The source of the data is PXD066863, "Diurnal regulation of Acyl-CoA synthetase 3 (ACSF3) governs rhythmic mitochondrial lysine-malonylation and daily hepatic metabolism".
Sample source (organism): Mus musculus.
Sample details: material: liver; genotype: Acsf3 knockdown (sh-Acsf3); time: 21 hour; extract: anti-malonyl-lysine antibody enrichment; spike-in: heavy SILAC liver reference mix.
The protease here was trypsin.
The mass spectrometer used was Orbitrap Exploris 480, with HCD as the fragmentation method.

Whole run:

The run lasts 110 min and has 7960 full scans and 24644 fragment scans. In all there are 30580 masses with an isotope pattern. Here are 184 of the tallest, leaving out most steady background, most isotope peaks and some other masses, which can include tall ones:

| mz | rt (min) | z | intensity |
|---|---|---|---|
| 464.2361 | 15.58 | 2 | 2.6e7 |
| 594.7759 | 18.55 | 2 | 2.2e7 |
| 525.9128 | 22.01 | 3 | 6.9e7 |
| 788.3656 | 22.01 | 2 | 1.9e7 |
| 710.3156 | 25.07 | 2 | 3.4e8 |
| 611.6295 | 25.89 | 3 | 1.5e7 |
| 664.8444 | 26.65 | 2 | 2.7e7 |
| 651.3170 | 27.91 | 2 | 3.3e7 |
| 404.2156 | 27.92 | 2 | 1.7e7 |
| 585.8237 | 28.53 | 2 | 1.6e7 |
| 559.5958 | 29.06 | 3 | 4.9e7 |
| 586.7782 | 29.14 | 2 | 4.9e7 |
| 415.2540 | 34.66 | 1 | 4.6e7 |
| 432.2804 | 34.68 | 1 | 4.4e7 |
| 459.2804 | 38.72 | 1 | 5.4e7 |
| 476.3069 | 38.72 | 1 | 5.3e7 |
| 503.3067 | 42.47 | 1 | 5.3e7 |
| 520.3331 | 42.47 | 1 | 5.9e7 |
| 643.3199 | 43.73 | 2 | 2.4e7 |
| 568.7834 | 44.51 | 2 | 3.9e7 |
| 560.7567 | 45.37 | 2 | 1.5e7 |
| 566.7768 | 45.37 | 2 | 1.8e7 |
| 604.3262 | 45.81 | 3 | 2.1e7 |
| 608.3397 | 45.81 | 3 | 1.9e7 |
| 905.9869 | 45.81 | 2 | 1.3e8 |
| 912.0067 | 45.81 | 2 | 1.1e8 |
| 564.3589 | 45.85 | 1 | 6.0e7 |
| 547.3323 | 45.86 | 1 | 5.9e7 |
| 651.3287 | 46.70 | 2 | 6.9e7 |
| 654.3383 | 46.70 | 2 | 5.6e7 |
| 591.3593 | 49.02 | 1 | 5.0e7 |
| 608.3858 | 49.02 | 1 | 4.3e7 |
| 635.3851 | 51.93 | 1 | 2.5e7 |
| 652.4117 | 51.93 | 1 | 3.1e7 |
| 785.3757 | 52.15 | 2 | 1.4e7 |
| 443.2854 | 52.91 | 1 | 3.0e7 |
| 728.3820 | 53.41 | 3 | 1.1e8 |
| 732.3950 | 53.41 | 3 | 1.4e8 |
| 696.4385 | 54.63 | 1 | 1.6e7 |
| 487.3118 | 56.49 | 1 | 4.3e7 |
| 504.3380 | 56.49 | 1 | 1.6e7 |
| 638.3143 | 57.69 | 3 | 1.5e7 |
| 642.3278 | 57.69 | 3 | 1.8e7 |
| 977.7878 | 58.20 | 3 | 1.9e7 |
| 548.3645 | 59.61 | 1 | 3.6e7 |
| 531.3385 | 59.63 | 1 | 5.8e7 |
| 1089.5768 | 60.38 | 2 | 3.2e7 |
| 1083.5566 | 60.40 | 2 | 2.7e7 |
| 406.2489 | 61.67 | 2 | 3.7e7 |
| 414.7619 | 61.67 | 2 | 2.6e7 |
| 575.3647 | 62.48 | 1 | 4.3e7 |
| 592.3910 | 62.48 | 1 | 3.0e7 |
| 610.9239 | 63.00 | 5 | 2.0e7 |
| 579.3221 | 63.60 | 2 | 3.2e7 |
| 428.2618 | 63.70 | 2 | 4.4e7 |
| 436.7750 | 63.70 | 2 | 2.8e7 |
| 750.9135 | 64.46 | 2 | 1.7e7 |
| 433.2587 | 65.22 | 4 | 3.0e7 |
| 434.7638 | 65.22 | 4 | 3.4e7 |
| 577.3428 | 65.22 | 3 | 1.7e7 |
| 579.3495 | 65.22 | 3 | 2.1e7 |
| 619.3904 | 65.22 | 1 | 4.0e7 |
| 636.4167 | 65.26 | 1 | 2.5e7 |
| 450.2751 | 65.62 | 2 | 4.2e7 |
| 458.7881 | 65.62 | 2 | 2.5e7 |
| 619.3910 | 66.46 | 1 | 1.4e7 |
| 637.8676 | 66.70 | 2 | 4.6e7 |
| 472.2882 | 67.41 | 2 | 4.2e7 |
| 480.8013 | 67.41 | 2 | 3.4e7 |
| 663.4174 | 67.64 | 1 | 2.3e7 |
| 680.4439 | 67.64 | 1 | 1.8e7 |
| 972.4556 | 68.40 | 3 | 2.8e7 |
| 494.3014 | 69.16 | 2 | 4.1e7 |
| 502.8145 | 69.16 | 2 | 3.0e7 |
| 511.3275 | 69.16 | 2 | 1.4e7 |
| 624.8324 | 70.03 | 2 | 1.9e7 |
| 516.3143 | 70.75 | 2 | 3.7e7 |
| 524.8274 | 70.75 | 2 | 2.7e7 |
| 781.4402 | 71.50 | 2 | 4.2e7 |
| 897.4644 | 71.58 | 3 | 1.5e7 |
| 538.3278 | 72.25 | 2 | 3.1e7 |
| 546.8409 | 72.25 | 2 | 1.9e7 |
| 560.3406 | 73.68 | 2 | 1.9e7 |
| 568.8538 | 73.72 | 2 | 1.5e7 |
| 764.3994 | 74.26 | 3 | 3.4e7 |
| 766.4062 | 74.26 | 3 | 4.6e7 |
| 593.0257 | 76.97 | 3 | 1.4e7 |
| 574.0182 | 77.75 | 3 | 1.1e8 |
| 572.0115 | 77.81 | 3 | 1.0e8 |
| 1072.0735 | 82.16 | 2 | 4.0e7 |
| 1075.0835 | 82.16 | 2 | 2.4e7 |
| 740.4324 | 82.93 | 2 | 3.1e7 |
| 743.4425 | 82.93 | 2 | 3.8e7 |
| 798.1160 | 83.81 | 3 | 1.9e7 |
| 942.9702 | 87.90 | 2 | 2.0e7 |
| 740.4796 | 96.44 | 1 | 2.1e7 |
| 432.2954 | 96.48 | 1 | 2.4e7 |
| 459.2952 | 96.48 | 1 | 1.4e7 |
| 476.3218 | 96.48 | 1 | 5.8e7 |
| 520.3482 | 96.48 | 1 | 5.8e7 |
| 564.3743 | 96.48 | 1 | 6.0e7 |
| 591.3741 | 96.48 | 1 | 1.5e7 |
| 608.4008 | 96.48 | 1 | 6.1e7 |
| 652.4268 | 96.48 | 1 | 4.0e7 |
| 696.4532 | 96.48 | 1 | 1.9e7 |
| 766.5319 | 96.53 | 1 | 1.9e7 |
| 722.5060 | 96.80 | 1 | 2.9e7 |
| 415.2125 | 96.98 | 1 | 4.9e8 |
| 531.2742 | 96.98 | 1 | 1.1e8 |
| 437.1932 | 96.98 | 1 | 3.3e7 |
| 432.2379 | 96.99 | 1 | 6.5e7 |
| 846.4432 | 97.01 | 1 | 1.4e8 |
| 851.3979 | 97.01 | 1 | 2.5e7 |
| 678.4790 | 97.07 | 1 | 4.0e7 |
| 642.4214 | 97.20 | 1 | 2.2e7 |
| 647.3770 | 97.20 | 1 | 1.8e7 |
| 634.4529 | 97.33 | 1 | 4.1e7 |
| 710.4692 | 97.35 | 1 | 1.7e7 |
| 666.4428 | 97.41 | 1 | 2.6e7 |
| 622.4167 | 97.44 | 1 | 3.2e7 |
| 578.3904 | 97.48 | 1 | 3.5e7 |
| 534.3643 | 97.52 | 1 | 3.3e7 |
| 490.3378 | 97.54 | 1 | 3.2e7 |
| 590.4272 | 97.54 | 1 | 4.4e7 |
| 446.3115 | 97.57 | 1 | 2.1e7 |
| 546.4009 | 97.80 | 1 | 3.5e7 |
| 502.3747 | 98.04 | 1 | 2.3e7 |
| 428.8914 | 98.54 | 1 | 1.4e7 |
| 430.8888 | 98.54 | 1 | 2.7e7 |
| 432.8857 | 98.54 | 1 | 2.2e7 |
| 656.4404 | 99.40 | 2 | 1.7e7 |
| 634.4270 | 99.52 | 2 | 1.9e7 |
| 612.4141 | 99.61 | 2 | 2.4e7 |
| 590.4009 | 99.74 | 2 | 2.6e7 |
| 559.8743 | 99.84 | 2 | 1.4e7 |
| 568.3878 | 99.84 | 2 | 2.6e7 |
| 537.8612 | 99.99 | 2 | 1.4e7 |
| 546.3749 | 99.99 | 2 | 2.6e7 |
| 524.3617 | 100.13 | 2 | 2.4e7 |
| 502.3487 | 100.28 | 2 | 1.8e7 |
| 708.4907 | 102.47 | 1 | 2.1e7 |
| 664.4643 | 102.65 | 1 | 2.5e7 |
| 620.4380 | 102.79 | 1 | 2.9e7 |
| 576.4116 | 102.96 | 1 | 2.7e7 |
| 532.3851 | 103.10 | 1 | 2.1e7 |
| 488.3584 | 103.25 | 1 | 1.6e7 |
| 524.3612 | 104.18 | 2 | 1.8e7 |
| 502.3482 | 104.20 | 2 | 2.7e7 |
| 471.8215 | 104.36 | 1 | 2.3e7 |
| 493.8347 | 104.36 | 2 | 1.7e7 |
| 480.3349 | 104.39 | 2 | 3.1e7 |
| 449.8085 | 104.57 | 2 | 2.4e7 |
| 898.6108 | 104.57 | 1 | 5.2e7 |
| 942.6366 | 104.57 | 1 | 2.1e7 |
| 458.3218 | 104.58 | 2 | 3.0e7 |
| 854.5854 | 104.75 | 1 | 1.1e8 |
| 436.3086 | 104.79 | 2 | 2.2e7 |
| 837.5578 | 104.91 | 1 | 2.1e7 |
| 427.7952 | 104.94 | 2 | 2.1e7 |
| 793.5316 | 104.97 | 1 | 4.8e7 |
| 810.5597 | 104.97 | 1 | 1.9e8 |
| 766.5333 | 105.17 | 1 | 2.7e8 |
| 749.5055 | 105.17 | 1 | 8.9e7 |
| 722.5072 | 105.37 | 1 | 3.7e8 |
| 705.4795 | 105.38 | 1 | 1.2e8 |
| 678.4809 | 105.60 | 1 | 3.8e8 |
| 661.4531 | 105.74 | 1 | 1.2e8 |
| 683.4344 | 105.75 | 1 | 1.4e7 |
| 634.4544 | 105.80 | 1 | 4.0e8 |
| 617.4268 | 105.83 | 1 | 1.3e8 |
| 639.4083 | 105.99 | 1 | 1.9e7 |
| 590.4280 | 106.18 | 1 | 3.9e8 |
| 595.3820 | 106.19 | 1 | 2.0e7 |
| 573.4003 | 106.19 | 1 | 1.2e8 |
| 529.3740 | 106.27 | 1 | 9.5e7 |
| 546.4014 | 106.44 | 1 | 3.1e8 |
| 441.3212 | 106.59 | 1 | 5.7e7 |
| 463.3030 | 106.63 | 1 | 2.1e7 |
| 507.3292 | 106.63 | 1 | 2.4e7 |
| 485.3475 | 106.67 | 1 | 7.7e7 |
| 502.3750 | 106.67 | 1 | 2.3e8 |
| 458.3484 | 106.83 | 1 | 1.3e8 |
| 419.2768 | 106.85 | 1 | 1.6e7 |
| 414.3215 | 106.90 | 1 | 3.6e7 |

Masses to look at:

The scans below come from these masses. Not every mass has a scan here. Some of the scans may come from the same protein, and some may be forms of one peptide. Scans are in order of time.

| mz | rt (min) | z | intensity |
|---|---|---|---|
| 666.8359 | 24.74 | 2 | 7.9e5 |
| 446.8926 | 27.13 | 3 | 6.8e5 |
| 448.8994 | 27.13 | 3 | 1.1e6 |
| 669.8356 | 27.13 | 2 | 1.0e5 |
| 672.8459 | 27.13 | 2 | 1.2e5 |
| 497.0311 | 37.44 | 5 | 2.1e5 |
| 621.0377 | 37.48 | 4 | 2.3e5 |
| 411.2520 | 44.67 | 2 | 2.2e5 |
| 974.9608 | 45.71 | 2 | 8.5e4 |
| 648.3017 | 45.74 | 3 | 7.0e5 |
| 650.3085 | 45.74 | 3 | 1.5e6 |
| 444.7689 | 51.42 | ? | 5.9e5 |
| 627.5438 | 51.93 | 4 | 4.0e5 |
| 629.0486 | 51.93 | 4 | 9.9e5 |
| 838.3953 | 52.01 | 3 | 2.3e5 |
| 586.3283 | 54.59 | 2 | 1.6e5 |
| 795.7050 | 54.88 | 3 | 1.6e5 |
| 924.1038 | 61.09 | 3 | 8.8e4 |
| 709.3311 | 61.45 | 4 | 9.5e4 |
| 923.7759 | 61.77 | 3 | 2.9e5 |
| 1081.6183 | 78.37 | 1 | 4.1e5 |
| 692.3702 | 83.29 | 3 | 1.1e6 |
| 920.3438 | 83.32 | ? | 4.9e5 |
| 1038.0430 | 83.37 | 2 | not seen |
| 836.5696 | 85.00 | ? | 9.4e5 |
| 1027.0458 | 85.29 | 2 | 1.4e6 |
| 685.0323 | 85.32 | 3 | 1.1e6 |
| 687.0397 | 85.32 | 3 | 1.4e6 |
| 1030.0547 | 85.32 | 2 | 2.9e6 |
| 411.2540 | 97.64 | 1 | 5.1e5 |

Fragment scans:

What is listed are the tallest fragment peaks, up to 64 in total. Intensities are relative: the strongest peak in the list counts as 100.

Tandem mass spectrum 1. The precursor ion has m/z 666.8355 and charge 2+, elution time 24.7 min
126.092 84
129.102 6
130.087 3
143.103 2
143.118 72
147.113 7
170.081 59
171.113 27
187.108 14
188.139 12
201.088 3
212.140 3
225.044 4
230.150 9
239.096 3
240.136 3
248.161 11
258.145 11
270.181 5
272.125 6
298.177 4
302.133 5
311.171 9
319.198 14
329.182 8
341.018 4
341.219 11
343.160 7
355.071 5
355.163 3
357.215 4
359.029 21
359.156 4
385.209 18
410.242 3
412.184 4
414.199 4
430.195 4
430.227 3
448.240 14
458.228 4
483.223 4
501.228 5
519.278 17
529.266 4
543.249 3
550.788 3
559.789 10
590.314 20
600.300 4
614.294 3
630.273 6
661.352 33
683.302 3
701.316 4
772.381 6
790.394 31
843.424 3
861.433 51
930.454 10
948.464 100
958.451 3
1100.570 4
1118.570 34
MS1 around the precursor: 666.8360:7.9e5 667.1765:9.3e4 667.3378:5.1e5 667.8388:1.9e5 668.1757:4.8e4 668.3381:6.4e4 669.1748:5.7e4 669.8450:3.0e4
Top candidate: AVK(+86.00)SAEAAAEATK
Match probability: 0.99
Identified fragments: 147.113 is y1; 248.161 is y2; 319.198 is y3; 448.240 is y4; 519.278 is y5; 590.314 is y6; 661.352 is y7; 790.394 is y8; 861.433 is y9; 948.464 is y10; 171.113 is b2; 385.209 is b3; 129.102 is y1-H2O; 130.087 is y1-NH3; 230.150 is y2-H2O; 430.227 is y4-H2O; 772.381 is y8-H2O; 843.424 is y9-H2O; 930.454 is y10-H2O; 143.118 is a2; 357.215 is a3; 201.088 is internal AE; 272.125 is internal AEA; 302.133 is internal K(+86.00)S; 343.160 is internal AEAA; 359.156 is internal SAEA

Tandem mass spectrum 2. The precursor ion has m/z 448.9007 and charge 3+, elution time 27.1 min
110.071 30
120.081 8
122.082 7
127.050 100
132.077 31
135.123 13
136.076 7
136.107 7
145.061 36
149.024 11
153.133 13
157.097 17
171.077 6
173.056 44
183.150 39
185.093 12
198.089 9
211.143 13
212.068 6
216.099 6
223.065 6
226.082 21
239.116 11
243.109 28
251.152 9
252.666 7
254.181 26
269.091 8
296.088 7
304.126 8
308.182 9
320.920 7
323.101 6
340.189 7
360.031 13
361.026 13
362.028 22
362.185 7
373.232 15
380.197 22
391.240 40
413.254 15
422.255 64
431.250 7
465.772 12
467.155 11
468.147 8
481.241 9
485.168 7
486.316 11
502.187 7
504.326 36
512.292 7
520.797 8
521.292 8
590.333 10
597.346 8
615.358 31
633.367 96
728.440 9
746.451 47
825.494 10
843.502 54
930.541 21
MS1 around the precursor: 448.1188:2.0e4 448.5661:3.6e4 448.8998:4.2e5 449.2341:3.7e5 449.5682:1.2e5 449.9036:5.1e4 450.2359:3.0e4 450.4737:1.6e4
Top candidate: GDNQSPIELHTK(+6.02)
Match probability: 0.99
Identified fragments: 153.133 is y1; 254.181 is y2; 391.240 is y3; 504.326 is y4; 252.666 is y4 2+; 633.367 is y5; 746.451 is y6; 843.502 is y7; 422.255 is y7 2+; 930.541 is y8; 465.772 is y8 2+; 173.056 is b2; 502.187 is b5; 135.123 is y1-H2O; 136.107 is y1-NH3; 373.232 is y3-H2O; 486.316 is y4-H2O; 615.358 is y5-H2O; 308.182 is y5-H2O 2+; 728.440 is y6-H2O; 825.494 is y7-H2O; 413.254 is y7-H2O 2+; 520.797 is y9-H2O 2+; 521.292 is y9-NH3 2+; 269.091 is b3-H2O; 485.168 is b5-NH3; 145.061 is a2; 157.097 is internal SP-CO; 183.150 is internal PI-CO; 185.093 is internal SP; 198.089 is internal QS-H2O; 211.143 is internal PI; 216.099 is internal QS; 239.116 is internal HT; 243.109 is internal NQ; 251.152 is internal LH; 340.189 is internal PIE; 481.241 is internal ELHT; 590.333 is internal PIELH; 110.071 is imm H

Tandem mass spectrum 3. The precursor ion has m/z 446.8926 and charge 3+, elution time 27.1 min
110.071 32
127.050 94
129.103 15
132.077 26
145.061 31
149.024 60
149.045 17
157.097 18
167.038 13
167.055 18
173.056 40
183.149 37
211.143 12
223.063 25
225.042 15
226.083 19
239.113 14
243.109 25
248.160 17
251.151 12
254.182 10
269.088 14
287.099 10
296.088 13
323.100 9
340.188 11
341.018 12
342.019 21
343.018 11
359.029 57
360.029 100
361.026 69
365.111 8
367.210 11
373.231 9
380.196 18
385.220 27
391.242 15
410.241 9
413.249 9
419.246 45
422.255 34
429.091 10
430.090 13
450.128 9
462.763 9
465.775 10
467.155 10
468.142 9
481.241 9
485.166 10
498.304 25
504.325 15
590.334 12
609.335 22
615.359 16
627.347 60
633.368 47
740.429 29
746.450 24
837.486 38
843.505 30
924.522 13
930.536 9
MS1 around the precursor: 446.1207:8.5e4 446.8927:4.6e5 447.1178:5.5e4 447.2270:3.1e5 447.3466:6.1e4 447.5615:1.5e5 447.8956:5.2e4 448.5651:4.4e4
Relative to scan 2, this peptide measures about 6.02 Da lighter. Shared peaks include scan 2's b2. Moved by the same mass: that scan's y2 to 248.160, y3 to 385.220, y4 to 498.304, y5 to 627.347, y6 to 740.429.
Top candidate: GDNQSPIELHTK
Match probability: 0.99
Identified fragments: 248.160 is y2; 385.220 is y3; 498.304 is y4; 627.347 is y5; 740.429 is y6; 837.486 is y7; 419.246 is y7 2+; 924.522 is y8; 462.763 is y8 2+; 173.056 is b2; 287.099 is b3; 129.103 is y1-H2O; 367.210 is y3-H2O; 609.335 is y5-H2O; 410.241 is y7-H2O 2+; 269.088 is b3-H2O; 485.166 is b5-NH3; 145.061 is a2; 340.188 is internal PIE; 380.196 is internal ELH; 481.241 is internal ELHT; 590.334 is internal PIELH; 110.071 is imm H

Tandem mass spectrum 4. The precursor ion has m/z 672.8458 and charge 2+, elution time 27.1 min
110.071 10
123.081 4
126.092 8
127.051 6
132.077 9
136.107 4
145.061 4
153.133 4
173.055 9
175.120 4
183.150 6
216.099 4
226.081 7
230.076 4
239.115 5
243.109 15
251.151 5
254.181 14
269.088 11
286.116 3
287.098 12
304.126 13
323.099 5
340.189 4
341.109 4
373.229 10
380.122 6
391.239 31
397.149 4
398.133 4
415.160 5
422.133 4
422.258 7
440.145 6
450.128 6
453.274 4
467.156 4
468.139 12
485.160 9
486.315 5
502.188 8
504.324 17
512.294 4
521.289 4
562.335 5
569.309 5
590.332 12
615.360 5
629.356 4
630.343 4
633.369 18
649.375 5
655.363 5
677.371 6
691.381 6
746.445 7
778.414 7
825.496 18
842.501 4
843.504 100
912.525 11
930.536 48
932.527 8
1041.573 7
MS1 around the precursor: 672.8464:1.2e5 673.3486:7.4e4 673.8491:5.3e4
Same neutral mass as scan 2, at another charge and at about the same time. Shared peaks include scan 2's y2, y3, y4, y5, y6, y7, y7 2+ and y8.
Top candidate: GDNQSPIELHTK(+6.02)
Match probability: 0.99
Identified fragments: 153.133 is y1; 254.181 is y2; 391.239 is y3; 504.324 is y4; 633.369 is y5; 746.445 is y6; 843.504 is y7; 422.258 is y7 2+; 930.536 is y8; 173.055 is b2; 287.098 is b3; 415.160 is b4; 502.188 is b5; 136.107 is y1-NH3; 373.229 is y3-H2O; 486.315 is y4-H2O; 615.360 is y5-H2O; 825.496 is y7-H2O; 912.525 is y8-H2O; 1041.573 is y9-NH3; 521.289 is y9-NH3 2+; 269.088 is b3-H2O; 397.149 is b4-H2O; 398.133 is b4-NH3; 485.160 is b5-NH3; 145.061 is a2; 216.099 is internal QS; 230.076 is internal DN; 239.115 is internal HT; 243.109 is internal NQ; 251.151 is internal LH; 340.189 is internal PIE; 453.274 is internal PIEL; 590.332 is internal PIELH; 691.381 is internal PIELHT; 110.071 is imm H

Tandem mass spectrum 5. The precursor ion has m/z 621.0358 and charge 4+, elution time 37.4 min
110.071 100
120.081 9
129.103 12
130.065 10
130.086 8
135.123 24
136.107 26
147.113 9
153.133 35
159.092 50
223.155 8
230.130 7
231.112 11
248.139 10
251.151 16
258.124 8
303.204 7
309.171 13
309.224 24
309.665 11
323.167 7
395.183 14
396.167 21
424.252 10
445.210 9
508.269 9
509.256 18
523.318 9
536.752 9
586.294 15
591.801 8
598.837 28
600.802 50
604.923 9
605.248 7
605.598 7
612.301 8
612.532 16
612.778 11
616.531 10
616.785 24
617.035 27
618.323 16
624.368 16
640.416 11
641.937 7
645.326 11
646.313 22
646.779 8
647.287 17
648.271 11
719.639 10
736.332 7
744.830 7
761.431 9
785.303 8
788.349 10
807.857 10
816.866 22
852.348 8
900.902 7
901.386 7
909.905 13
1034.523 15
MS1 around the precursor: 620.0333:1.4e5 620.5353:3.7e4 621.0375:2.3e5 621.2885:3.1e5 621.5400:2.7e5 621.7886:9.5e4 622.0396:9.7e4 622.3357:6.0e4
Top candidate: QFHLHWGSSDDHGSEHTVDGVK(+6.02)
Match probability: 0.99
Identified fragments: 153.133 is y1; 309.224 is y3; 424.252 is y4; 523.318 is y5; 624.368 is y6; 761.431 is y7; 1034.523 is y10; 586.294 is y11 2+; 744.830 is y14 2+; 788.349 is y15 2+; 816.866 is y16 2+; 909.905 is y17 2+; 135.123 is y1-H2O; 136.107 is y1-NH3; 736.332 is y14-NH3 2+; 807.857 is y16-H2O 2+; 900.902 is y17-H2O 2+; 901.386 is y17-NH3 2+; 258.124 is b2-H2O; 395.183 is b3-H2O; 396.167 is b3-NH3; 508.269 is b4-H2O; 509.256 is b4-NH3; 645.326 is b5-H2O; 646.313 is b5-NH3; 323.167 is b5-H2O 2+; 445.210 is b7-NH3 2+; 646.779 is b11-H2O 2+; 852.348 is b15-NH3 2+; 248.139 is a2; 616.531 is p-H2O 4+; 616.785 is p-NH3 4+; 223.155 is internal HL-CO; 251.151 is internal HL; 110.071 is imm H; 120.081 is imm F; 159.092 is imm W; 617.035 is p-NH3 4+ isotope

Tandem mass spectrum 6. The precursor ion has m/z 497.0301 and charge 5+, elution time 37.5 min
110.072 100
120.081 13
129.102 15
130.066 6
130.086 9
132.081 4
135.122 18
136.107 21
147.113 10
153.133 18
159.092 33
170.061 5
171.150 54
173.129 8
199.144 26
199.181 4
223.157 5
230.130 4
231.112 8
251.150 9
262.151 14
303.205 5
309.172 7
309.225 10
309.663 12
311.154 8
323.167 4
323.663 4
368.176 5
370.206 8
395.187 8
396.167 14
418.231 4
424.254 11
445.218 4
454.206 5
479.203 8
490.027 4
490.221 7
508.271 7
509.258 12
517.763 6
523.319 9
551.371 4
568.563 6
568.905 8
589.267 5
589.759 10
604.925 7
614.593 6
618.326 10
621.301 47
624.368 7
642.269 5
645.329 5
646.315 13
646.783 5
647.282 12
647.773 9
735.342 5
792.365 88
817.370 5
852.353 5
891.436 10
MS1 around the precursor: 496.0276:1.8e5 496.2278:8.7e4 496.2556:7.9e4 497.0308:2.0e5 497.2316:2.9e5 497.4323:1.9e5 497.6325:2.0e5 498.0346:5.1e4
The same neutral mass as scan 5, at another charge and at about the same time. The peaks in common include that scan's y1, y3, y4, y5 and y6.
Top candidate: QFHLHWGSSDDHGSEHTVDGVK(+6.02)
Match probability: 0.90
Identified fragments: 153.133 is y1; 309.225 is y3; 424.254 is y4; 523.319 is y5; 624.368 is y6; 517.763 is y10 2+; 135.122 is y1-H2O; 136.107 is y1-NH3; 395.187 is b3-H2O; 396.167 is b3-NH3; 508.271 is b4-H2O; 509.258 is b4-NH3; 645.329 is b5-H2O; 646.315 is b5-NH3; 323.167 is b5-H2O 2+; 323.663 is b5-NH3 2+; 589.267 is b10-H2O 2+; 589.759 is b10-NH3 2+; 646.783 is b11-H2O 2+; 852.353 is b15-NH3 2+; 110.072 is imm H; 120.081 is imm F; 159.092 is imm W

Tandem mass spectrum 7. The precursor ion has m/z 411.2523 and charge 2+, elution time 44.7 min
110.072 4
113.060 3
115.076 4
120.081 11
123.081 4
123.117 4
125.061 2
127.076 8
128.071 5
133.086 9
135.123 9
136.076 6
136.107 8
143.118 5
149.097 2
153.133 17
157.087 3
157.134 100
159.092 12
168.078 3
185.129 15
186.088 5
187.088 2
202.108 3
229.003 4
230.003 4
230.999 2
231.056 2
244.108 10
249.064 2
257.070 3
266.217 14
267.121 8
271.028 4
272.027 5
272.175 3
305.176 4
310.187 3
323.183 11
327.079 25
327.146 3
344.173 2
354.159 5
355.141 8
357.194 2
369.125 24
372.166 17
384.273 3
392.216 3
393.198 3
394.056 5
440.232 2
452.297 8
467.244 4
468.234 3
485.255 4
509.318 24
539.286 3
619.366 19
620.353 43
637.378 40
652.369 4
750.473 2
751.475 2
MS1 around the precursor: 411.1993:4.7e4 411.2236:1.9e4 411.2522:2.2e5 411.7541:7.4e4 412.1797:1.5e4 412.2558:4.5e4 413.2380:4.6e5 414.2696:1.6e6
Top candidate: AIQGWLK(+6.02)
Match probability: 0.99
Identified fragments: 153.133 is y1; 266.217 is y2; 452.297 is y3; 509.318 is y4; 637.378 is y5; 185.129 is b2; 135.123 is y1-H2O; 136.107 is y1-NH3; 620.353 is y5-NH3; 157.134 is a2; 186.088 is internal QG; 244.108 is internal GW; 357.194 is internal GWL; 372.166 is internal QGW; 485.255 is internal IQGW; 159.092 is imm W

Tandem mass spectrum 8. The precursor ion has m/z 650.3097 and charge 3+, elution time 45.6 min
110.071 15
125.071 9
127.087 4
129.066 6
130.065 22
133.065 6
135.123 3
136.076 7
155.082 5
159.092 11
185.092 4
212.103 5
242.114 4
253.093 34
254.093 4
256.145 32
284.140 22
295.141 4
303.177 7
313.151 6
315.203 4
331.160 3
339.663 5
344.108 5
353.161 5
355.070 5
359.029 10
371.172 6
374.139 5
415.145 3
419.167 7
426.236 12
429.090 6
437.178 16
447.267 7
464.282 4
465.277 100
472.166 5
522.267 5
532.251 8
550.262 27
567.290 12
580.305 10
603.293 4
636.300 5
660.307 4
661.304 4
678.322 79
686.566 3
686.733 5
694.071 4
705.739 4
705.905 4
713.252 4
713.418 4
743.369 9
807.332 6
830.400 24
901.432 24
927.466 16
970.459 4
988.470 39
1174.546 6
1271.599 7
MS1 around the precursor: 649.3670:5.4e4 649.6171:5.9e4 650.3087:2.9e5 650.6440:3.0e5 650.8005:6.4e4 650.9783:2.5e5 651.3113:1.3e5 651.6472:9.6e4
Top candidate: HDPSLQPWSASYDPGSAK(+6.02)
Match probability: 0.99
Identified fragments: 465.277 is y5; 580.305 is y6; 743.369 is y7; 830.400 is y8; 901.432 is y9; 988.470 is y10; 1174.546 is y11; 1271.599 is y12; 636.300 is y12 2+; 253.093 is b2; 437.178 is b4; 550.262 is b5; 678.322 is b6; 339.663 is b6 2+; 135.123 is y1-H2O; 447.267 is y5-H2O; 970.459 is y10-H2O; 419.167 is b4-H2O; 532.251 is b5-H2O; 660.307 is b6-H2O; 522.267 is a5; 127.087 is internal PG-CO; 155.082 is internal PG; 185.092 is internal PS; 242.114 is internal PGS; 256.145 is internal PW-CO; 284.140 is internal PW; 313.151 is internal PGSA; 353.161 is internal PWS-H2O; 371.172 is internal PWS; 426.236 is internal PSLQ; 110.071 is imm H; 136.076 is imm Y; 159.092 is imm W

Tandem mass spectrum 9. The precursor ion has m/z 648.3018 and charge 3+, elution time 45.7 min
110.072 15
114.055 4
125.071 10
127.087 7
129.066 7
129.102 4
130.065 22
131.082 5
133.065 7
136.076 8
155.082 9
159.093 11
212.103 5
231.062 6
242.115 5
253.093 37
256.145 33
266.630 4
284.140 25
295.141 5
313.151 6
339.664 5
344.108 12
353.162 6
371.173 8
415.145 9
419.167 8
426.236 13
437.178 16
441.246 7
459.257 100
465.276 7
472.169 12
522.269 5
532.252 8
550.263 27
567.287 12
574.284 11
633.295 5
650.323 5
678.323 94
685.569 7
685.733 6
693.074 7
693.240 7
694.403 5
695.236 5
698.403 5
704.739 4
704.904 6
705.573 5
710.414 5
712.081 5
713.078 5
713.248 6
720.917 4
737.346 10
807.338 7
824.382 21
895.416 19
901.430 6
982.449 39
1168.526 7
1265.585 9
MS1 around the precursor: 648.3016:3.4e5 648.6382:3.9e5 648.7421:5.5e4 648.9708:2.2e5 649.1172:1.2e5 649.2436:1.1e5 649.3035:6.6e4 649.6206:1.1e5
Relative to scan 8, the neutral mass is about 6.02 Da lighter. Shared peaks include that scan's b2, b4, b5, b6 and b6 2+. Moved by the same mass: scan 8's y5 to 459.257, y6 to 574.284, y7 to 737.346, y8 to 824.382, y9 to 895.416.
Top candidate: HDPSLQPWSASYDPGSAK
Match probability: 0.99
Identified fragments: 459.257 is y5; 574.284 is y6; 737.346 is y7; 824.382 is y8; 895.416 is y9; 982.449 is y10; 1168.526 is y11; 1265.585 is y12; 633.295 is y12 2+; 253.093 is b2; 437.178 is b4; 550.263 is b5; 678.323 is b6; 339.664 is b6 2+; 129.102 is y1-H2O; 441.246 is y5-H2O; 419.167 is b4-H2O; 532.252 is b5-H2O; 266.630 is b5-H2O 2+; 522.269 is a5; 650.323 is a6; 127.087 is internal PG-CO; 155.082 is internal PG; 242.115 is internal PGS; 256.145 is internal PW-CO; 284.140 is internal PW; 313.151 is internal PGSA; 353.162 is internal PWS-H2O; 371.173 is internal PWS; 426.236 is internal PSLQ; 110.072 is imm H; 136.076 is imm Y; 159.093 is imm W

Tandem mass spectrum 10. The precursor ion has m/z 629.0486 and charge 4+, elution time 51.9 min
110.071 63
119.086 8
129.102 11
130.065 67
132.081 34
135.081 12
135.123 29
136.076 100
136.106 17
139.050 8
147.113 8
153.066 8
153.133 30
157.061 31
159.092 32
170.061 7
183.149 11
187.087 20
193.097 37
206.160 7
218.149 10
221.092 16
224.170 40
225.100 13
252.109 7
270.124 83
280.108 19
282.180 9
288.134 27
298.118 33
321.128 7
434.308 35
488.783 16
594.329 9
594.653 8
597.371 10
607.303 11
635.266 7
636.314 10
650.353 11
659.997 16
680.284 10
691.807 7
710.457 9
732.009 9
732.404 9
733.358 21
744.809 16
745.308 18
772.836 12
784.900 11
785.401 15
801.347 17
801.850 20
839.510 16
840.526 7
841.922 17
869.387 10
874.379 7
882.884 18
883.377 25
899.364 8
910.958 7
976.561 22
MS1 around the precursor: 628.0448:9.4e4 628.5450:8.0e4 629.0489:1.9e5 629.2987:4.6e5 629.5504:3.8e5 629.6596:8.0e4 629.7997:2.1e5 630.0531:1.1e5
Top candidate: EWGYASHNGPDHWHELYPIAK(+6.02)
Match probability: 0.99
Identified fragments: 153.133 is y1; 224.170 is y2; 434.308 is y4; 597.371 is y5; 710.457 is y6; 839.510 is y7; 976.561 is y8; 488.783 is y8 2+; 650.353 is y10 2+; 784.900 is y13 2+; 841.922 is y14 2+; 607.303 is y15 3+; 636.314 is y16 3+; 659.997 is y17 3+; 733.358 is y19 3+; 135.123 is y1-H2O; 136.106 is y1-NH3; 206.160 is y2-H2O; 298.118 is b2-H2O; 288.134 is a2; 193.097 is internal GY-CO; 221.092 is internal GY; 225.100 is internal SH; 252.109 is internal HN; 282.180 is internal PIA; 110.071 is imm H; 136.076 is imm Y; 159.092 is imm W; 785.401 is y13 2+ isotope

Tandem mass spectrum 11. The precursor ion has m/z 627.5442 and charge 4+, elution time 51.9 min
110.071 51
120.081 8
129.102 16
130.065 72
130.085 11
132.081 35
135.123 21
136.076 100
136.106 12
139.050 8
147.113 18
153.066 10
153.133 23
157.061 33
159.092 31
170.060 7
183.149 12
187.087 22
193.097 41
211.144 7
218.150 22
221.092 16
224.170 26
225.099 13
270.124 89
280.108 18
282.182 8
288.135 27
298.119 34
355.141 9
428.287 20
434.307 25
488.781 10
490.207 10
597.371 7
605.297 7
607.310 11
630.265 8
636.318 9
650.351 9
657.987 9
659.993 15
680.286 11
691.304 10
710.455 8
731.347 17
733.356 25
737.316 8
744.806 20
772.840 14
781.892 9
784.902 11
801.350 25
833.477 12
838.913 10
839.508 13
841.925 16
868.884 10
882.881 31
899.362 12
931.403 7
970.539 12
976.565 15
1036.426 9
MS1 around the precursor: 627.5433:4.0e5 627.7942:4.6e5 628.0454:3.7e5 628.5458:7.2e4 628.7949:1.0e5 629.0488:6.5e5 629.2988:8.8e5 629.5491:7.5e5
Relative to scan 10, the neutral mass is about 6.02 Da lighter. Moved by the same mass: scan 10's y1 to 147.113, y2 to 218.150, y4 to 428.287, y7 to 833.477, y8 to 970.539.
Top candidate: EWGYASHNGPDHWHELYPIAK
Match probability: 0.99
Identified fragments: 147.113 is y1; 218.150 is y2; 428.287 is y4; 833.477 is y7; 970.539 is y8; 781.892 is y13 2+; 838.913 is y14 2+; 605.297 is y15 3+; 657.987 is y17 3+; 731.347 is y19 3+; 129.102 is y1-H2O; 130.085 is y1-NH3; 298.119 is b2-H2O; 355.141 is b3-H2O; 288.135 is a2; 282.182 is internal PIA; 110.071 is imm H; 136.076 is imm Y; 159.092 is imm W

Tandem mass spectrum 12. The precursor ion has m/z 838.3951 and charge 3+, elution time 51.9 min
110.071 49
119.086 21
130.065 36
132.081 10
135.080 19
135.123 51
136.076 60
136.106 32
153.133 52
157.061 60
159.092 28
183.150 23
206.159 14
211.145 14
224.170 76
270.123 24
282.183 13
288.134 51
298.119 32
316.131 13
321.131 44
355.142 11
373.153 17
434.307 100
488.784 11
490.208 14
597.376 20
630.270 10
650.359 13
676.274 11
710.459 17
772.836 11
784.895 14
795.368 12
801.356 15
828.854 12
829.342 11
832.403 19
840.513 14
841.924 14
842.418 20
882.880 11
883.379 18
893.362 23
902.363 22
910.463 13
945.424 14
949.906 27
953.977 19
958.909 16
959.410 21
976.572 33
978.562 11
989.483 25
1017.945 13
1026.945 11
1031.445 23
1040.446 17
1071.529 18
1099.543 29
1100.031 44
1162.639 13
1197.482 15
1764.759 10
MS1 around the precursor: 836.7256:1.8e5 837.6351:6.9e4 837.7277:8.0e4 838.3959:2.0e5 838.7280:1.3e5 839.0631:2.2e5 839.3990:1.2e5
The same neutral mass as scan 10, at another charge and at about the same time. The peaks in common include scan 10's y4, y5, y6, y8, y8 2+, y10 2+, y13 2+ and y14 2+.
Top candidate: EWGYASHNGPDHWHELYPIAK(+6.02)
Match probability: 0.99
Identified fragments: 153.133 is y1; 224.170 is y2; 434.307 is y4; 597.376 is y5; 710.459 is y6; 976.572 is y8; 488.784 is y8 2+; 1162.639 is y9; 650.359 is y10 2+; 784.895 is y13 2+; 841.924 is y14 2+; 910.463 is y15 2+; 953.977 is y16 2+; 989.483 is y17 2+; 1099.543 is y19 2+; 316.131 is b2; 373.153 is b3; 676.274 is b12 2+; 902.363 is b15 2+; 958.909 is b16 2+; 1040.446 is b17 2+; 135.123 is y1-H2O; 136.106 is y1-NH3; 206.159 is y2-H2O; 298.119 is b2-H2O; 355.142 is b3-H2O; 1197.482 is b11-NH3; 828.854 is b14-H2O 2+; 829.342 is b14-NH3 2+; 893.362 is b15-H2O 2+; 949.906 is b16-H2O 2+; 1031.445 is b17-H2O 2+; 288.134 is a2; 832.403 is p-H2O 3+; 183.150 is internal PI-CO; 211.145 is internal PI; 282.183 is internal PIA; 110.071 is imm H; 136.076 is imm Y; 159.092 is imm W; 959.410 is b16 2+ isotope

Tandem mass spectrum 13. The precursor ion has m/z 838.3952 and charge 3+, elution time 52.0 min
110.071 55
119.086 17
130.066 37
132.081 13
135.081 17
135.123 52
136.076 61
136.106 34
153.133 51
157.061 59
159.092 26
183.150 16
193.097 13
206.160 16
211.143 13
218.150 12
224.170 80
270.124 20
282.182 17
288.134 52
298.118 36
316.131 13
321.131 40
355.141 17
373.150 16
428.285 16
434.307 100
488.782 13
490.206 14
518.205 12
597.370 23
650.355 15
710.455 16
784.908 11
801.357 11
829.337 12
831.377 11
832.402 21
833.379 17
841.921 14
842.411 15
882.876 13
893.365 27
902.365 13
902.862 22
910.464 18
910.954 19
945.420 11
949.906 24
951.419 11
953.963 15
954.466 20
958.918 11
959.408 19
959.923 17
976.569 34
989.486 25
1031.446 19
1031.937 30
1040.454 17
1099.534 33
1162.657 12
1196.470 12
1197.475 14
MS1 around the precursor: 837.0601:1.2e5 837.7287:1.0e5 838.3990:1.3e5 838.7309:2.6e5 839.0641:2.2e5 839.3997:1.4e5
Same precursor as scan 12 and at about the same time. The peaks in common include scan 12's y9, y10 2+, y13 2+, y14 2+, y15 2+, y16 2+, y17 2+ and y19 2+.
Top candidate: EWGYASHNGPDHWHELYPIAK(+6.02)
Match probability: 0.99
Identified fragments: 153.133 is y1; 224.170 is y2; 434.307 is y4; 597.370 is y5; 710.455 is y6; 976.569 is y8; 488.782 is y8 2+; 1162.657 is y9; 650.355 is y10 2+; 784.908 is y13 2+; 841.921 is y14 2+; 910.464 is y15 2+; 953.963 is y16 2+; 989.486 is y17 2+; 1099.534 is y19 2+; 316.131 is b2; 373.150 is b3; 902.365 is b15 2+; 958.918 is b16 2+; 1040.454 is b17 2+; 135.123 is y1-H2O; 136.106 is y1-NH3; 206.160 is y2-H2O; 298.118 is b2-H2O; 355.141 is b3-H2O; 518.205 is b4-H2O; 1196.470 is b11-H2O; 1197.475 is b11-NH3; 829.337 is b14-NH3 2+; 893.365 is b15-H2O 2+; 949.906 is b16-H2O 2+; 1031.446 is b17-H2O 2+; 1031.937 is b17-NH3 2+; 288.134 is a2; 832.402 is p-H2O 3+; 183.150 is internal PI-CO; 211.143 is internal PI; 282.182 is internal PIA; 110.071 is imm H; 136.076 is imm Y; 159.092 is imm W; 902.862 is b15 2+ isotope; 954.466 is y16 2+ isotope

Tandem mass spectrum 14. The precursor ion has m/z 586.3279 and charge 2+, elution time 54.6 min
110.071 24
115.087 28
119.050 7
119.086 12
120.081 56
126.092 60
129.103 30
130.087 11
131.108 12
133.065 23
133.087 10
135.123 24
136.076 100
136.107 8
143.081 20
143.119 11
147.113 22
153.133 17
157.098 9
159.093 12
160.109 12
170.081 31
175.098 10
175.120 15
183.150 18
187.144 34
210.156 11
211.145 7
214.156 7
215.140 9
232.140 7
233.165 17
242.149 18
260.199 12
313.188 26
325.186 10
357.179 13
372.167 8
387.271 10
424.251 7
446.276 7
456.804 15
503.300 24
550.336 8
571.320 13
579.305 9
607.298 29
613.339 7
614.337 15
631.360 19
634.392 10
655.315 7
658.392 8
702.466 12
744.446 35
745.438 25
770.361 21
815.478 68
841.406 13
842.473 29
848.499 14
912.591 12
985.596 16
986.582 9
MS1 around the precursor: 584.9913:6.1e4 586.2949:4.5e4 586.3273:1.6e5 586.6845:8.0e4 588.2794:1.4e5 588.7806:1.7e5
Top candidate: AAK(+86.00)AIQGWLK
Match probability: 0.99
Identified fragments: 147.113 is y1; 260.199 is y2; 446.276 is y3; 503.300 is y4; 631.360 is y5; 744.446 is y6; 815.478 is y7; 143.081 is b2; 357.179 is b3; 129.103 is y1-H2O; 130.087 is y1-NH3; 614.337 is y5-NH3; 115.087 is a2; 313.188 is internal AIQ; 372.167 is internal QGW; 159.093 is imm W

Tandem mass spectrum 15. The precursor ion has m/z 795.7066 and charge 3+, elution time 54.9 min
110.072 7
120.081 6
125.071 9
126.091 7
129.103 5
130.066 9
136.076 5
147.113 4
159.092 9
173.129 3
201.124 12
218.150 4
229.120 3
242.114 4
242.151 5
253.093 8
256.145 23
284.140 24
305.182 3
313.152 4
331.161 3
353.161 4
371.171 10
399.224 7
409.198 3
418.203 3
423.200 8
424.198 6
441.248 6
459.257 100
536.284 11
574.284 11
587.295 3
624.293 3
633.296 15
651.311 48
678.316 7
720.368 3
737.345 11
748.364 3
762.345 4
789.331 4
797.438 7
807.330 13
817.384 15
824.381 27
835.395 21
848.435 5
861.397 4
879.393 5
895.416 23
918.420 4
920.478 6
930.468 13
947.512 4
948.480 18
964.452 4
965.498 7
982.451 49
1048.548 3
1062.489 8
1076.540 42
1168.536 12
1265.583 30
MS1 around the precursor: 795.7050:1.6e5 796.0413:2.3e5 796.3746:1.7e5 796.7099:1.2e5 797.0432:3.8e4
Relative to scan 9, the neutral mass is about 442.21 Da heavier. Shared peaks include that scan's y6, y7, y8, y9, y10, y11, y12 and y12 2+. Shifted by that mass: scan 9's b4 to 879.393 (b7 here).
Top candidate: DIK(+86.00)HDPSLQPWSASYDPGSAK
Match probability: 0.99
Identified fragments: 147.113 is y1; 218.150 is y2; 305.182 is y3; 459.257 is y5; 574.284 is y6; 737.345 is y7; 824.381 is y8; 895.416 is y9; 982.451 is y10; 1168.536 is y11; 1265.583 is y12; 633.296 is y12 2+; 229.120 is b2; 879.393 is b7; 129.103 is y1-H2O; 441.248 is y5-H2O; 624.293 is y12-H2O 2+; 201.124 is a2; 242.114 is internal PGS; 242.151 is internal LQ; 253.093 is internal HD; 256.145 is internal PW-CO; 284.140 is internal PW; 313.152 is internal PGSA; 353.161 is internal PWS-H2O; 371.171 is internal PWS; 110.072 is imm H; 136.076 is imm Y; 159.092 is imm W

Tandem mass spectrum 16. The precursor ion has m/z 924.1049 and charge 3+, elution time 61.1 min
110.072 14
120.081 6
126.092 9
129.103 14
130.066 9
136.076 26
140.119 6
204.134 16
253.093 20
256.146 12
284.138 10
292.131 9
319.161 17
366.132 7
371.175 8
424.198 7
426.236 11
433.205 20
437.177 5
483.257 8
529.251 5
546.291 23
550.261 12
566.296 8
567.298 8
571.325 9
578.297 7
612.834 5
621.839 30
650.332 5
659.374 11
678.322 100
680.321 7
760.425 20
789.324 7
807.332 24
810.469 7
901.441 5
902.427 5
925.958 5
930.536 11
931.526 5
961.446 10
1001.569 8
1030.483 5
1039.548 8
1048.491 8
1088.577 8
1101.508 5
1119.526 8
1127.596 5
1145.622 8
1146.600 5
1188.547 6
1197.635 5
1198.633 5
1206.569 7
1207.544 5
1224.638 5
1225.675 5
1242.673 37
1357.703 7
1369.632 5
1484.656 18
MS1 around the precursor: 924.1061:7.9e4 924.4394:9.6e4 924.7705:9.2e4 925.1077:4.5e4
Relative to scan 9, this peptide measures about 827.41 Da heavier. Shared peaks include scan 9's b2, b4, b5 and b6.
Top candidate: HDPSLQPWSASYDPGSAK(+86.00)TILNN(+0.98)GK
Match probability: 0.90
Identified fragments: 204.134 is y2; 319.161 is y3; 433.205 is y4; 546.291 is y5; 659.374 is y6; 760.425 is y7; 253.093 is b2; 437.177 is b4; 550.261 is b5; 678.322 is b6; 961.446 is b8; 1048.491 is b9; 1119.526 is b10; 1206.569 is b11; 1369.632 is b12; 1484.656 is b13; 129.103 is y1-H2O; 1030.483 is b9-H2O; 1101.508 is b10-H2O; 1188.547 is b11-H2O; 650.332 is a6; 256.146 is internal PW-CO; 284.138 is internal PW; 366.132 is internal SYD; 371.175 is internal PWS; 426.236 is internal PSLQ; 110.072 is imm H; 136.076 is imm Y

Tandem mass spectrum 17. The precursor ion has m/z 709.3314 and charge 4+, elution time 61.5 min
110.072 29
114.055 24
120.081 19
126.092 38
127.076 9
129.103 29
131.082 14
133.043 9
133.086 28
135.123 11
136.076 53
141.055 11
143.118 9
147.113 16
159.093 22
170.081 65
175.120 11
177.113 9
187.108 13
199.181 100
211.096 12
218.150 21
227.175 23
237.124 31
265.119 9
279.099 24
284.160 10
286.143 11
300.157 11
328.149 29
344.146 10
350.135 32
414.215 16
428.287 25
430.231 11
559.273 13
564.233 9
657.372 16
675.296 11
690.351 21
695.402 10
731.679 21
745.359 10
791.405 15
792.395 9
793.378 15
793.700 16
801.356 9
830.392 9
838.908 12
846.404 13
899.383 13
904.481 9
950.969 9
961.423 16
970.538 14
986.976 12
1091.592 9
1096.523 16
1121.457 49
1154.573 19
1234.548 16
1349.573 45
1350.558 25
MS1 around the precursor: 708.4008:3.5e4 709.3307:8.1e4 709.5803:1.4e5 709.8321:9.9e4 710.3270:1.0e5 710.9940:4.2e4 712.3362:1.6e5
Against scan 11, this peptide measures about 327.15 Da heavier. Shared peaks include that scan's y1, y2, y4, y8 and y14 2+.
Top candidate: (+42.01)-AK(+86.00)EWGYASHNGPDHWHELYPIAK
Match probability: 0.90
Identified fragments: 147.113 is y1; 218.150 is y2; 428.287 is y4; 970.538 is y8; 838.908 is y14 2+; 950.969 is y16 2+; 1096.523 is y19 2+; 793.378 is y20 3+; 114.055 is b1; 328.149 is b2; 129.103 is y1-H2O; 830.392 is y14-NH3 2+; 300.157 is a2; 110.072 is imm H; 136.076 is imm Y; 159.093 is imm W

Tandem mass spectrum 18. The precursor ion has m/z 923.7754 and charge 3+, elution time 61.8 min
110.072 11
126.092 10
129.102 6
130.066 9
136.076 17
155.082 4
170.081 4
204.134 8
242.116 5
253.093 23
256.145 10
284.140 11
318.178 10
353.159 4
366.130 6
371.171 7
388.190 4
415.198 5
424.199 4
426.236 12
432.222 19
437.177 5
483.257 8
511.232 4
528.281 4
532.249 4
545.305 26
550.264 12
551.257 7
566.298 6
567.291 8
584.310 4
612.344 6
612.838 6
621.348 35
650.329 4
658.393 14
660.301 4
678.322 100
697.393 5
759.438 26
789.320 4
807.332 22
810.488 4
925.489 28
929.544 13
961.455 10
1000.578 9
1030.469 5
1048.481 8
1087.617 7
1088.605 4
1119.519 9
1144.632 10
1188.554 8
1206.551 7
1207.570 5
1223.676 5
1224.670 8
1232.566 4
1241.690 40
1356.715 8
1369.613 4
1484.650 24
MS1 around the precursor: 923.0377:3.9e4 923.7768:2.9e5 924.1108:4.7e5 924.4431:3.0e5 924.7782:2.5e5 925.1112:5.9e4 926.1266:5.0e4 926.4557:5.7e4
Compared with scan 16, the neutral mass is about 0.99 Da lighter. Recurring here: scan 16's b6, b8, b9, b10, b11, b12, b13 and y2. Shifted by that mass: scan 16's y3 to 318.178, y4 to 432.222, y5 to 545.305, y6 to 658.393, y7 to 759.438.
Top candidate: HDPSLQPWSASYDPGSAK(+86.00)TILNNGK
Match probability: 0.99
Identified fragments: 204.134 is y2; 318.178 is y3; 432.222 is y4; 545.305 is y5; 658.393 is y6; 759.438 is y7; 566.298 is y10 2+; 253.093 is b2; 437.177 is b4; 550.264 is b5; 678.322 is b6; 388.190 is b7 2+; 961.455 is b8; 1048.481 is b9; 1119.519 is b10; 1206.551 is b11; 1369.613 is b12; 1484.650 is b13; 129.102 is y1-H2O; 415.198 is y4-NH3; 528.281 is y5-NH3; 532.249 is b5-H2O; 660.301 is b6-H2O; 1030.469 is b9-H2O; 551.257 is b10-H2O 2+; 1188.554 is b11-H2O; 650.329 is a6; 155.082 is internal PG; 242.116 is internal PGS; 256.145 is internal PW-CO; 284.140 is internal PW; 353.159 is internal PWS-H2O; 366.130 is internal SYD; 371.171 is internal PWS; 426.236 is internal PSLQ; 110.072 is imm H; 136.076 is imm Y

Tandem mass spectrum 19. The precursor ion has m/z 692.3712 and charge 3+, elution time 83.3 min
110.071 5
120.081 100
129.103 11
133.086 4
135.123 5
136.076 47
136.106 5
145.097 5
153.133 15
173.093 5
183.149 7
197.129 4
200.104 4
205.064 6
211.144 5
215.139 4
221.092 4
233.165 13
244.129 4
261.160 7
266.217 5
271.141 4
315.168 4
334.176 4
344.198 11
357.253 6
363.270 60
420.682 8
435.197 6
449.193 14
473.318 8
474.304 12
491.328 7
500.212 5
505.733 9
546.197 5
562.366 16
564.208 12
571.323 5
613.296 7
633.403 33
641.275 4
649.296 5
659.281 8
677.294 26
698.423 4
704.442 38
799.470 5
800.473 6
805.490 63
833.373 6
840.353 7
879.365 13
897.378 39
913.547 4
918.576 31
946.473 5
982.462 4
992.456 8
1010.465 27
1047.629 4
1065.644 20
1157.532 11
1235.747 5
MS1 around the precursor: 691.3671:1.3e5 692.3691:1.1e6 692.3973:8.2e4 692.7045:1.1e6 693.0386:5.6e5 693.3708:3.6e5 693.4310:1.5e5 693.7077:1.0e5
Top candidate: M(+15.99)GGSSGALYGLFLTAAAQPLK(+6.02)
Match probability: 0.99
Identified fragments: 153.133 is y1; 266.217 is y2; 363.270 is y3; 491.328 is y4; 562.366 is y5; 633.403 is y6; 704.442 is y7; 805.490 is y8; 918.576 is y9; 1065.644 is y10; 1235.747 is y12; 205.064 is b2; 564.208 is b7; 677.294 is b8; 840.353 is b9; 897.378 is b10; 1010.465 is b11; 1157.532 is b12; 135.123 is y1-H2O; 136.106 is y1-NH3; 473.318 is y4-H2O; 474.304 is y4-NH3; 1047.629 is y10-H2O; 500.212 is b7-CH4SO; 546.197 is b7-H2O; 613.296 is b8-CH4SO; 659.281 is b8-H2O; 879.365 is b10-H2O; 992.456 is b11-H2O; 649.296 is a8; 982.462 is a11; 145.097 is internal TA-CO; 173.093 is internal TA; 183.149 is internal PL-CO; 197.129 is internal LT-H2O; 200.104 is internal AQ; 211.144 is internal PL; 215.139 is internal LT; 221.092 is internal YG; 233.165 is internal LF-CO; 244.129 is internal TAA; 261.160 is internal LF; 271.141 is internal AAQ; 315.168 is internal TAAA; 334.176 is internal LYG; 120.081 is imm F; 136.076 is imm Y

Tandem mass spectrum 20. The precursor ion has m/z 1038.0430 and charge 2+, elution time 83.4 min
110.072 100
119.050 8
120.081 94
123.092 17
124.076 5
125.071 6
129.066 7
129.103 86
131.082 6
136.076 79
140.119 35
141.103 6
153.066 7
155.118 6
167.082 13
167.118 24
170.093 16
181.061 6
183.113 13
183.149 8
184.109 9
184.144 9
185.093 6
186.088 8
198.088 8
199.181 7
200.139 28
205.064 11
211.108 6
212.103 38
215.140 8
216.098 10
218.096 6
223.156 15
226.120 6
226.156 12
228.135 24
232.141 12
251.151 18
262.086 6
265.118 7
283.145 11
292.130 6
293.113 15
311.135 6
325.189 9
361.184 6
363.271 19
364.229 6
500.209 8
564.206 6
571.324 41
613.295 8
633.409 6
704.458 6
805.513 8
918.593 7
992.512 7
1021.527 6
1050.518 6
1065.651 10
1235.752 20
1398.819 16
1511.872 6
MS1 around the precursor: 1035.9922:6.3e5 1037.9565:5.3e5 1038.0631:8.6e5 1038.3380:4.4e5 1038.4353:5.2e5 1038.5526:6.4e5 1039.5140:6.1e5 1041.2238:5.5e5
Top candidate: M(+15.99)GGSSGALYGLFLTAAAQPLK(+6.02)
Match probability: 0.40
Identified fragments: 363.271 is y3; 633.409 is y6; 1065.651 is y10; 1235.752 is y12; 1398.819 is y13; 1511.872 is y14; 205.064 is b2; 262.086 is b3; 564.206 is b7; 198.088 is b3-CH4SO; 500.209 is b7-CH4SO; 613.295 is b8-CH4SO; 216.098 is internal SGA; 120.081 is imm F; 136.076 is imm Y

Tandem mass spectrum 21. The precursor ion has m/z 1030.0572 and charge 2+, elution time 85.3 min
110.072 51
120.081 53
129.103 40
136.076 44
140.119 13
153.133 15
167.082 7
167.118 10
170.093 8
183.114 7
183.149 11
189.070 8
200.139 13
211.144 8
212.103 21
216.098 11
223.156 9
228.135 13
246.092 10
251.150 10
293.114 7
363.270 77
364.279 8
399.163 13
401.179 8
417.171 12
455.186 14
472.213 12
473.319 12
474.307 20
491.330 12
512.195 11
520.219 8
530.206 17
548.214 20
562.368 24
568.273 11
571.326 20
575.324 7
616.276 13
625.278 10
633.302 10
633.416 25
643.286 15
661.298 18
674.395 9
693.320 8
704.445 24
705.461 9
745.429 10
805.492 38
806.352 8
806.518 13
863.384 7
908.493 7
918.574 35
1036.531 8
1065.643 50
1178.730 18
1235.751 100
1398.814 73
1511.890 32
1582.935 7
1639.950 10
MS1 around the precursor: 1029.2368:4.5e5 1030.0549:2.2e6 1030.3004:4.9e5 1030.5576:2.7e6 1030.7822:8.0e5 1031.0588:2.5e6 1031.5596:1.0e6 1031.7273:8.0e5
Relative to scan 19, the neutral mass is about 15.99 Da lighter. Shared peaks include scan 19's y3, y4, y5, y7, y8, y9, y10 and y12. Moved by the same mass: that scan's b2 to 189.070, b7 to 548.214, b8 to 661.298.
Top candidate: MGGSSGALYGLFLTAAAQPLK(+6.02)
Match probability: 0.99
Identified fragments: 153.133 is y1; 363.270 is y3; 491.330 is y4; 562.368 is y5; 704.445 is y7; 805.492 is y8; 918.574 is y9; 1065.643 is y10; 1178.730 is y11; 1235.751 is y12; 1398.814 is y13; 1511.890 is y14; 1582.935 is y15; 1639.950 is y16; 189.070 is b2; 246.092 is b3; 548.214 is b7; 661.298 is b8; 473.319 is y4-H2O; 474.307 is y4-NH3; 530.206 is b7-H2O; 643.286 is b8-H2O; 806.352 is b9-H2O; 520.219 is a7; 633.302 is a8; 183.149 is internal PL-CO; 211.144 is internal PL; 216.098 is internal SGA; 120.081 is imm F; 136.076 is imm Y

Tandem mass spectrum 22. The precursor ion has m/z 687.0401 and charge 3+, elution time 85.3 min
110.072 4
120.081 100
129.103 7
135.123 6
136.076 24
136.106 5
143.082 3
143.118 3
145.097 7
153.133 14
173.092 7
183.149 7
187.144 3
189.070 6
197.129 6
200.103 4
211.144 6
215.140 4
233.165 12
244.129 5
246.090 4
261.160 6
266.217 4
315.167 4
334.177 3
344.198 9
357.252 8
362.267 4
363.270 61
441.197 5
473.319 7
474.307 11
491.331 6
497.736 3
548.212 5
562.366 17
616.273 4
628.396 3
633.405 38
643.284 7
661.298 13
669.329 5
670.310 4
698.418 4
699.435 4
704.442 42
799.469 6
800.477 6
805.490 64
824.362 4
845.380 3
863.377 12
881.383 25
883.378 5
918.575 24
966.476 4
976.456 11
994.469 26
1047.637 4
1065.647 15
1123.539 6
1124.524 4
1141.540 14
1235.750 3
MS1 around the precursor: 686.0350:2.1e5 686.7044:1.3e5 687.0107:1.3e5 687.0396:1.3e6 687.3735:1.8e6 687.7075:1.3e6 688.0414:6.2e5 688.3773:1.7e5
Same neutral mass as scan 21, in a different charge state and at about the same time. Shared peaks include scan 21's y3, y4, y5, y7, y8, y9, y10 and y12.
Top candidate: MGGSSGALYGLFLTAAAQPLK(+6.02)
Match probability: 0.99
Identified fragments: 153.133 is y1; 266.217 is y2; 363.270 is y3; 491.331 is y4; 562.366 is y5; 633.405 is y6; 704.442 is y7; 805.490 is y8; 918.575 is y9; 1065.647 is y10; 1235.750 is y12; 189.070 is b2; 246.090 is b3; 548.212 is b7; 661.298 is b8; 824.362 is b9; 881.383 is b10; 994.469 is b11; 1141.540 is b12; 135.123 is y1-H2O; 136.106 is y1-NH3; 473.319 is y4-H2O; 474.307 is y4-NH3; 1047.637 is y10-H2O; 643.284 is b8-H2O; 863.377 is b10-H2O; 976.456 is b11-H2O; 966.476 is a11; 143.082 is internal AA; 145.097 is internal TA-CO; 173.092 is internal TA; 183.149 is internal PL-CO; 187.144 is internal LT-CO; 197.129 is internal LT-H2O; 200.103 is internal AQ; 211.144 is internal PL; 215.140 is internal LT; 233.165 is internal LF-CO; 244.129 is internal TAA; 261.160 is internal LF; 315.167 is internal TAAA; 334.177 is internal LYG; 120.081 is imm F; 136.076 is imm Y

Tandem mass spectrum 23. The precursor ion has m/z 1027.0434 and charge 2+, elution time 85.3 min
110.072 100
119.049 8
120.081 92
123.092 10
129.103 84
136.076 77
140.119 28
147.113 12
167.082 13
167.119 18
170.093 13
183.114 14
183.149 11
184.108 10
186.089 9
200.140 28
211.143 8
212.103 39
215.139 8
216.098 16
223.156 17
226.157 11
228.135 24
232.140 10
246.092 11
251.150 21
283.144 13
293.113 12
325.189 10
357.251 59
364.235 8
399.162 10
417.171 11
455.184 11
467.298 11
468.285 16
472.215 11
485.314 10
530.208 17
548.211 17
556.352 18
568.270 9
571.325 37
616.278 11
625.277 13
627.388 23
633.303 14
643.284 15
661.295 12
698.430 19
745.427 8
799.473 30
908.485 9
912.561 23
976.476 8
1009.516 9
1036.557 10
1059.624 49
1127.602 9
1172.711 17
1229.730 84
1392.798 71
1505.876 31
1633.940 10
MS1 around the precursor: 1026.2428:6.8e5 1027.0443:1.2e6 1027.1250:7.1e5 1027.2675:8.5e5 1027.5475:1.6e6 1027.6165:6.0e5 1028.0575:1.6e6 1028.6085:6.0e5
Compared with scan 22, the neutral mass is about 6.03 Da lighter. Recurring here: scan 22's b3, b7 and b8. Shifted by that mass: scan 22's y3 to 357.251, y4 to 485.314, y5 to 556.352, y6 to 627.388, y7 to 698.430.
Top candidate: MGGSSGALYGLFLTAAAQPLK
Match probability: 0.99
Identified fragments: 147.113 is y1; 357.251 is y3; 485.314 is y4; 556.352 is y5; 627.388 is y6; 698.430 is y7; 799.473 is y8; 912.561 is y9; 1059.624 is y10; 1172.711 is y11; 1229.730 is y12; 1392.798 is y13; 1505.876 is y14; 1633.940 is y16; 246.092 is b3; 548.211 is b7; 661.295 is b8; 129.103 is y1-H2O; 467.298 is y4-H2O; 468.285 is y4-NH3; 530.208 is b7-H2O; 643.284 is b8-H2O; 633.303 is a8; 183.149 is internal PL-CO; 211.143 is internal PL; 215.139 is internal LT; 216.098 is internal SGA; 120.081 is imm F; 136.076 is imm Y

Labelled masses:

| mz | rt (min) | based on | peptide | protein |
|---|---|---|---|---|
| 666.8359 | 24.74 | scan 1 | AVK(+86.00)SAEAAAEATK | Tkfc |
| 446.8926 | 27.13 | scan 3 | GDNQSPIELHTK | Ca3 |
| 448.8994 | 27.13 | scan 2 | GDNQSPIELHTK(+6.02) | Ca3 |
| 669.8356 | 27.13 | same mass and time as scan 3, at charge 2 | GDNQSPIELHTK | Ca3 |
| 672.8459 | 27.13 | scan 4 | GDNQSPIELHTK(+6.02) | Ca3 |
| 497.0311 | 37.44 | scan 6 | QFHLHWGSSDDHGSEHTVDGVK(+6.02) | Ca3 |
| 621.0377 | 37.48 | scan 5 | QFHLHWGSSDDHGSEHTVDGVK(+6.02) | Ca3 |
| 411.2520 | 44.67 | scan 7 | AIQGWLK(+6.02) | Tkfc |
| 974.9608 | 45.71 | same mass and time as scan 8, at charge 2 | HDPSLQPWSASYDPGSAK(+6.02) | Ca3 |
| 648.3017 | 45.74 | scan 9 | HDPSLQPWSASYDPGSAK | Ca3 |
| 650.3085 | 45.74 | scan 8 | HDPSLQPWSASYDPGSAK(+6.02) | Ca3 |
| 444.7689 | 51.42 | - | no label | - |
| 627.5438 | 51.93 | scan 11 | EWGYASHNGPDHWHELYPIAK | Ca3 |
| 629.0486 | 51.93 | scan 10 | EWGYASHNGPDHWHELYPIAK(+6.02) | Ca3 |
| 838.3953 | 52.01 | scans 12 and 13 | EWGYASHNGPDHWHELYPIAK(+6.02) | Ca3 |
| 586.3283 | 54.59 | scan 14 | AAK(+86.00)AIQGWLK | Tkfc |
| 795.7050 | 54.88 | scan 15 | DIK(+86.00)HDPSLQPWSASYDPGSAK | Ca3 |
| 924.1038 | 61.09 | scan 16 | HDPSLQPWSASYDPGSAK(+86.00)TILNN(+0.98)GK | Ca3 |
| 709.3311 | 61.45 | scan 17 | (+42.01)-AK(+86.00)EWGYASHNGPDHWHELYPIAK | Ca3 |
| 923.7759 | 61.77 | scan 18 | HDPSLQPWSASYDPGSAK(+86.00)TILNNGK | Ca3 |
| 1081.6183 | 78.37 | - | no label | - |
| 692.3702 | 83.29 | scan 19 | M(+15.99)GGSSGALYGLFLTAAAQPLK(+6.02) | Tkfc |
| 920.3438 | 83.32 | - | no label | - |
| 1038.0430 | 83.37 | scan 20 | M(+15.99)GGSSGALYGLFLTAAAQPLK(+6.02) (only a guess) | Tkfc, if the peptide is right |
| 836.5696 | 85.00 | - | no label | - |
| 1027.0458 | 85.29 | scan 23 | MGGSSGALYGLFLTAAAQPLK | Tkfc |
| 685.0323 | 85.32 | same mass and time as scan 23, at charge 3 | MGGSSGALYGLFLTAAAQPLK | Tkfc |
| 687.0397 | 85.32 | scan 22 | MGGSSGALYGLFLTAAAQPLK(+6.02) | Tkfc |
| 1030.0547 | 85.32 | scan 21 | MGGSSGALYGLFLTAAAQPLK(+6.02) | Tkfc |
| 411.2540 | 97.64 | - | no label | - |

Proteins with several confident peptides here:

- Scans 1, 7, 14, 19, 21, 22 and 23: 4 peptides of Triokinase/FMN cyclase (Tkfc, Q8VC30). These scans cover residues 411-420, 443-463 and 523-535 of its 578 residues. Scan 20 may belong here too.
- Scans 2, 3, 4, 5, 6, 8, 9, 10, 11, 12, 13, 15, 16, 17 and 18: 7 peptides of Carbonic anhydrase 3 (Ca3, P16015). These scans cover residues 2-64 and 92-113 of its 260 residues.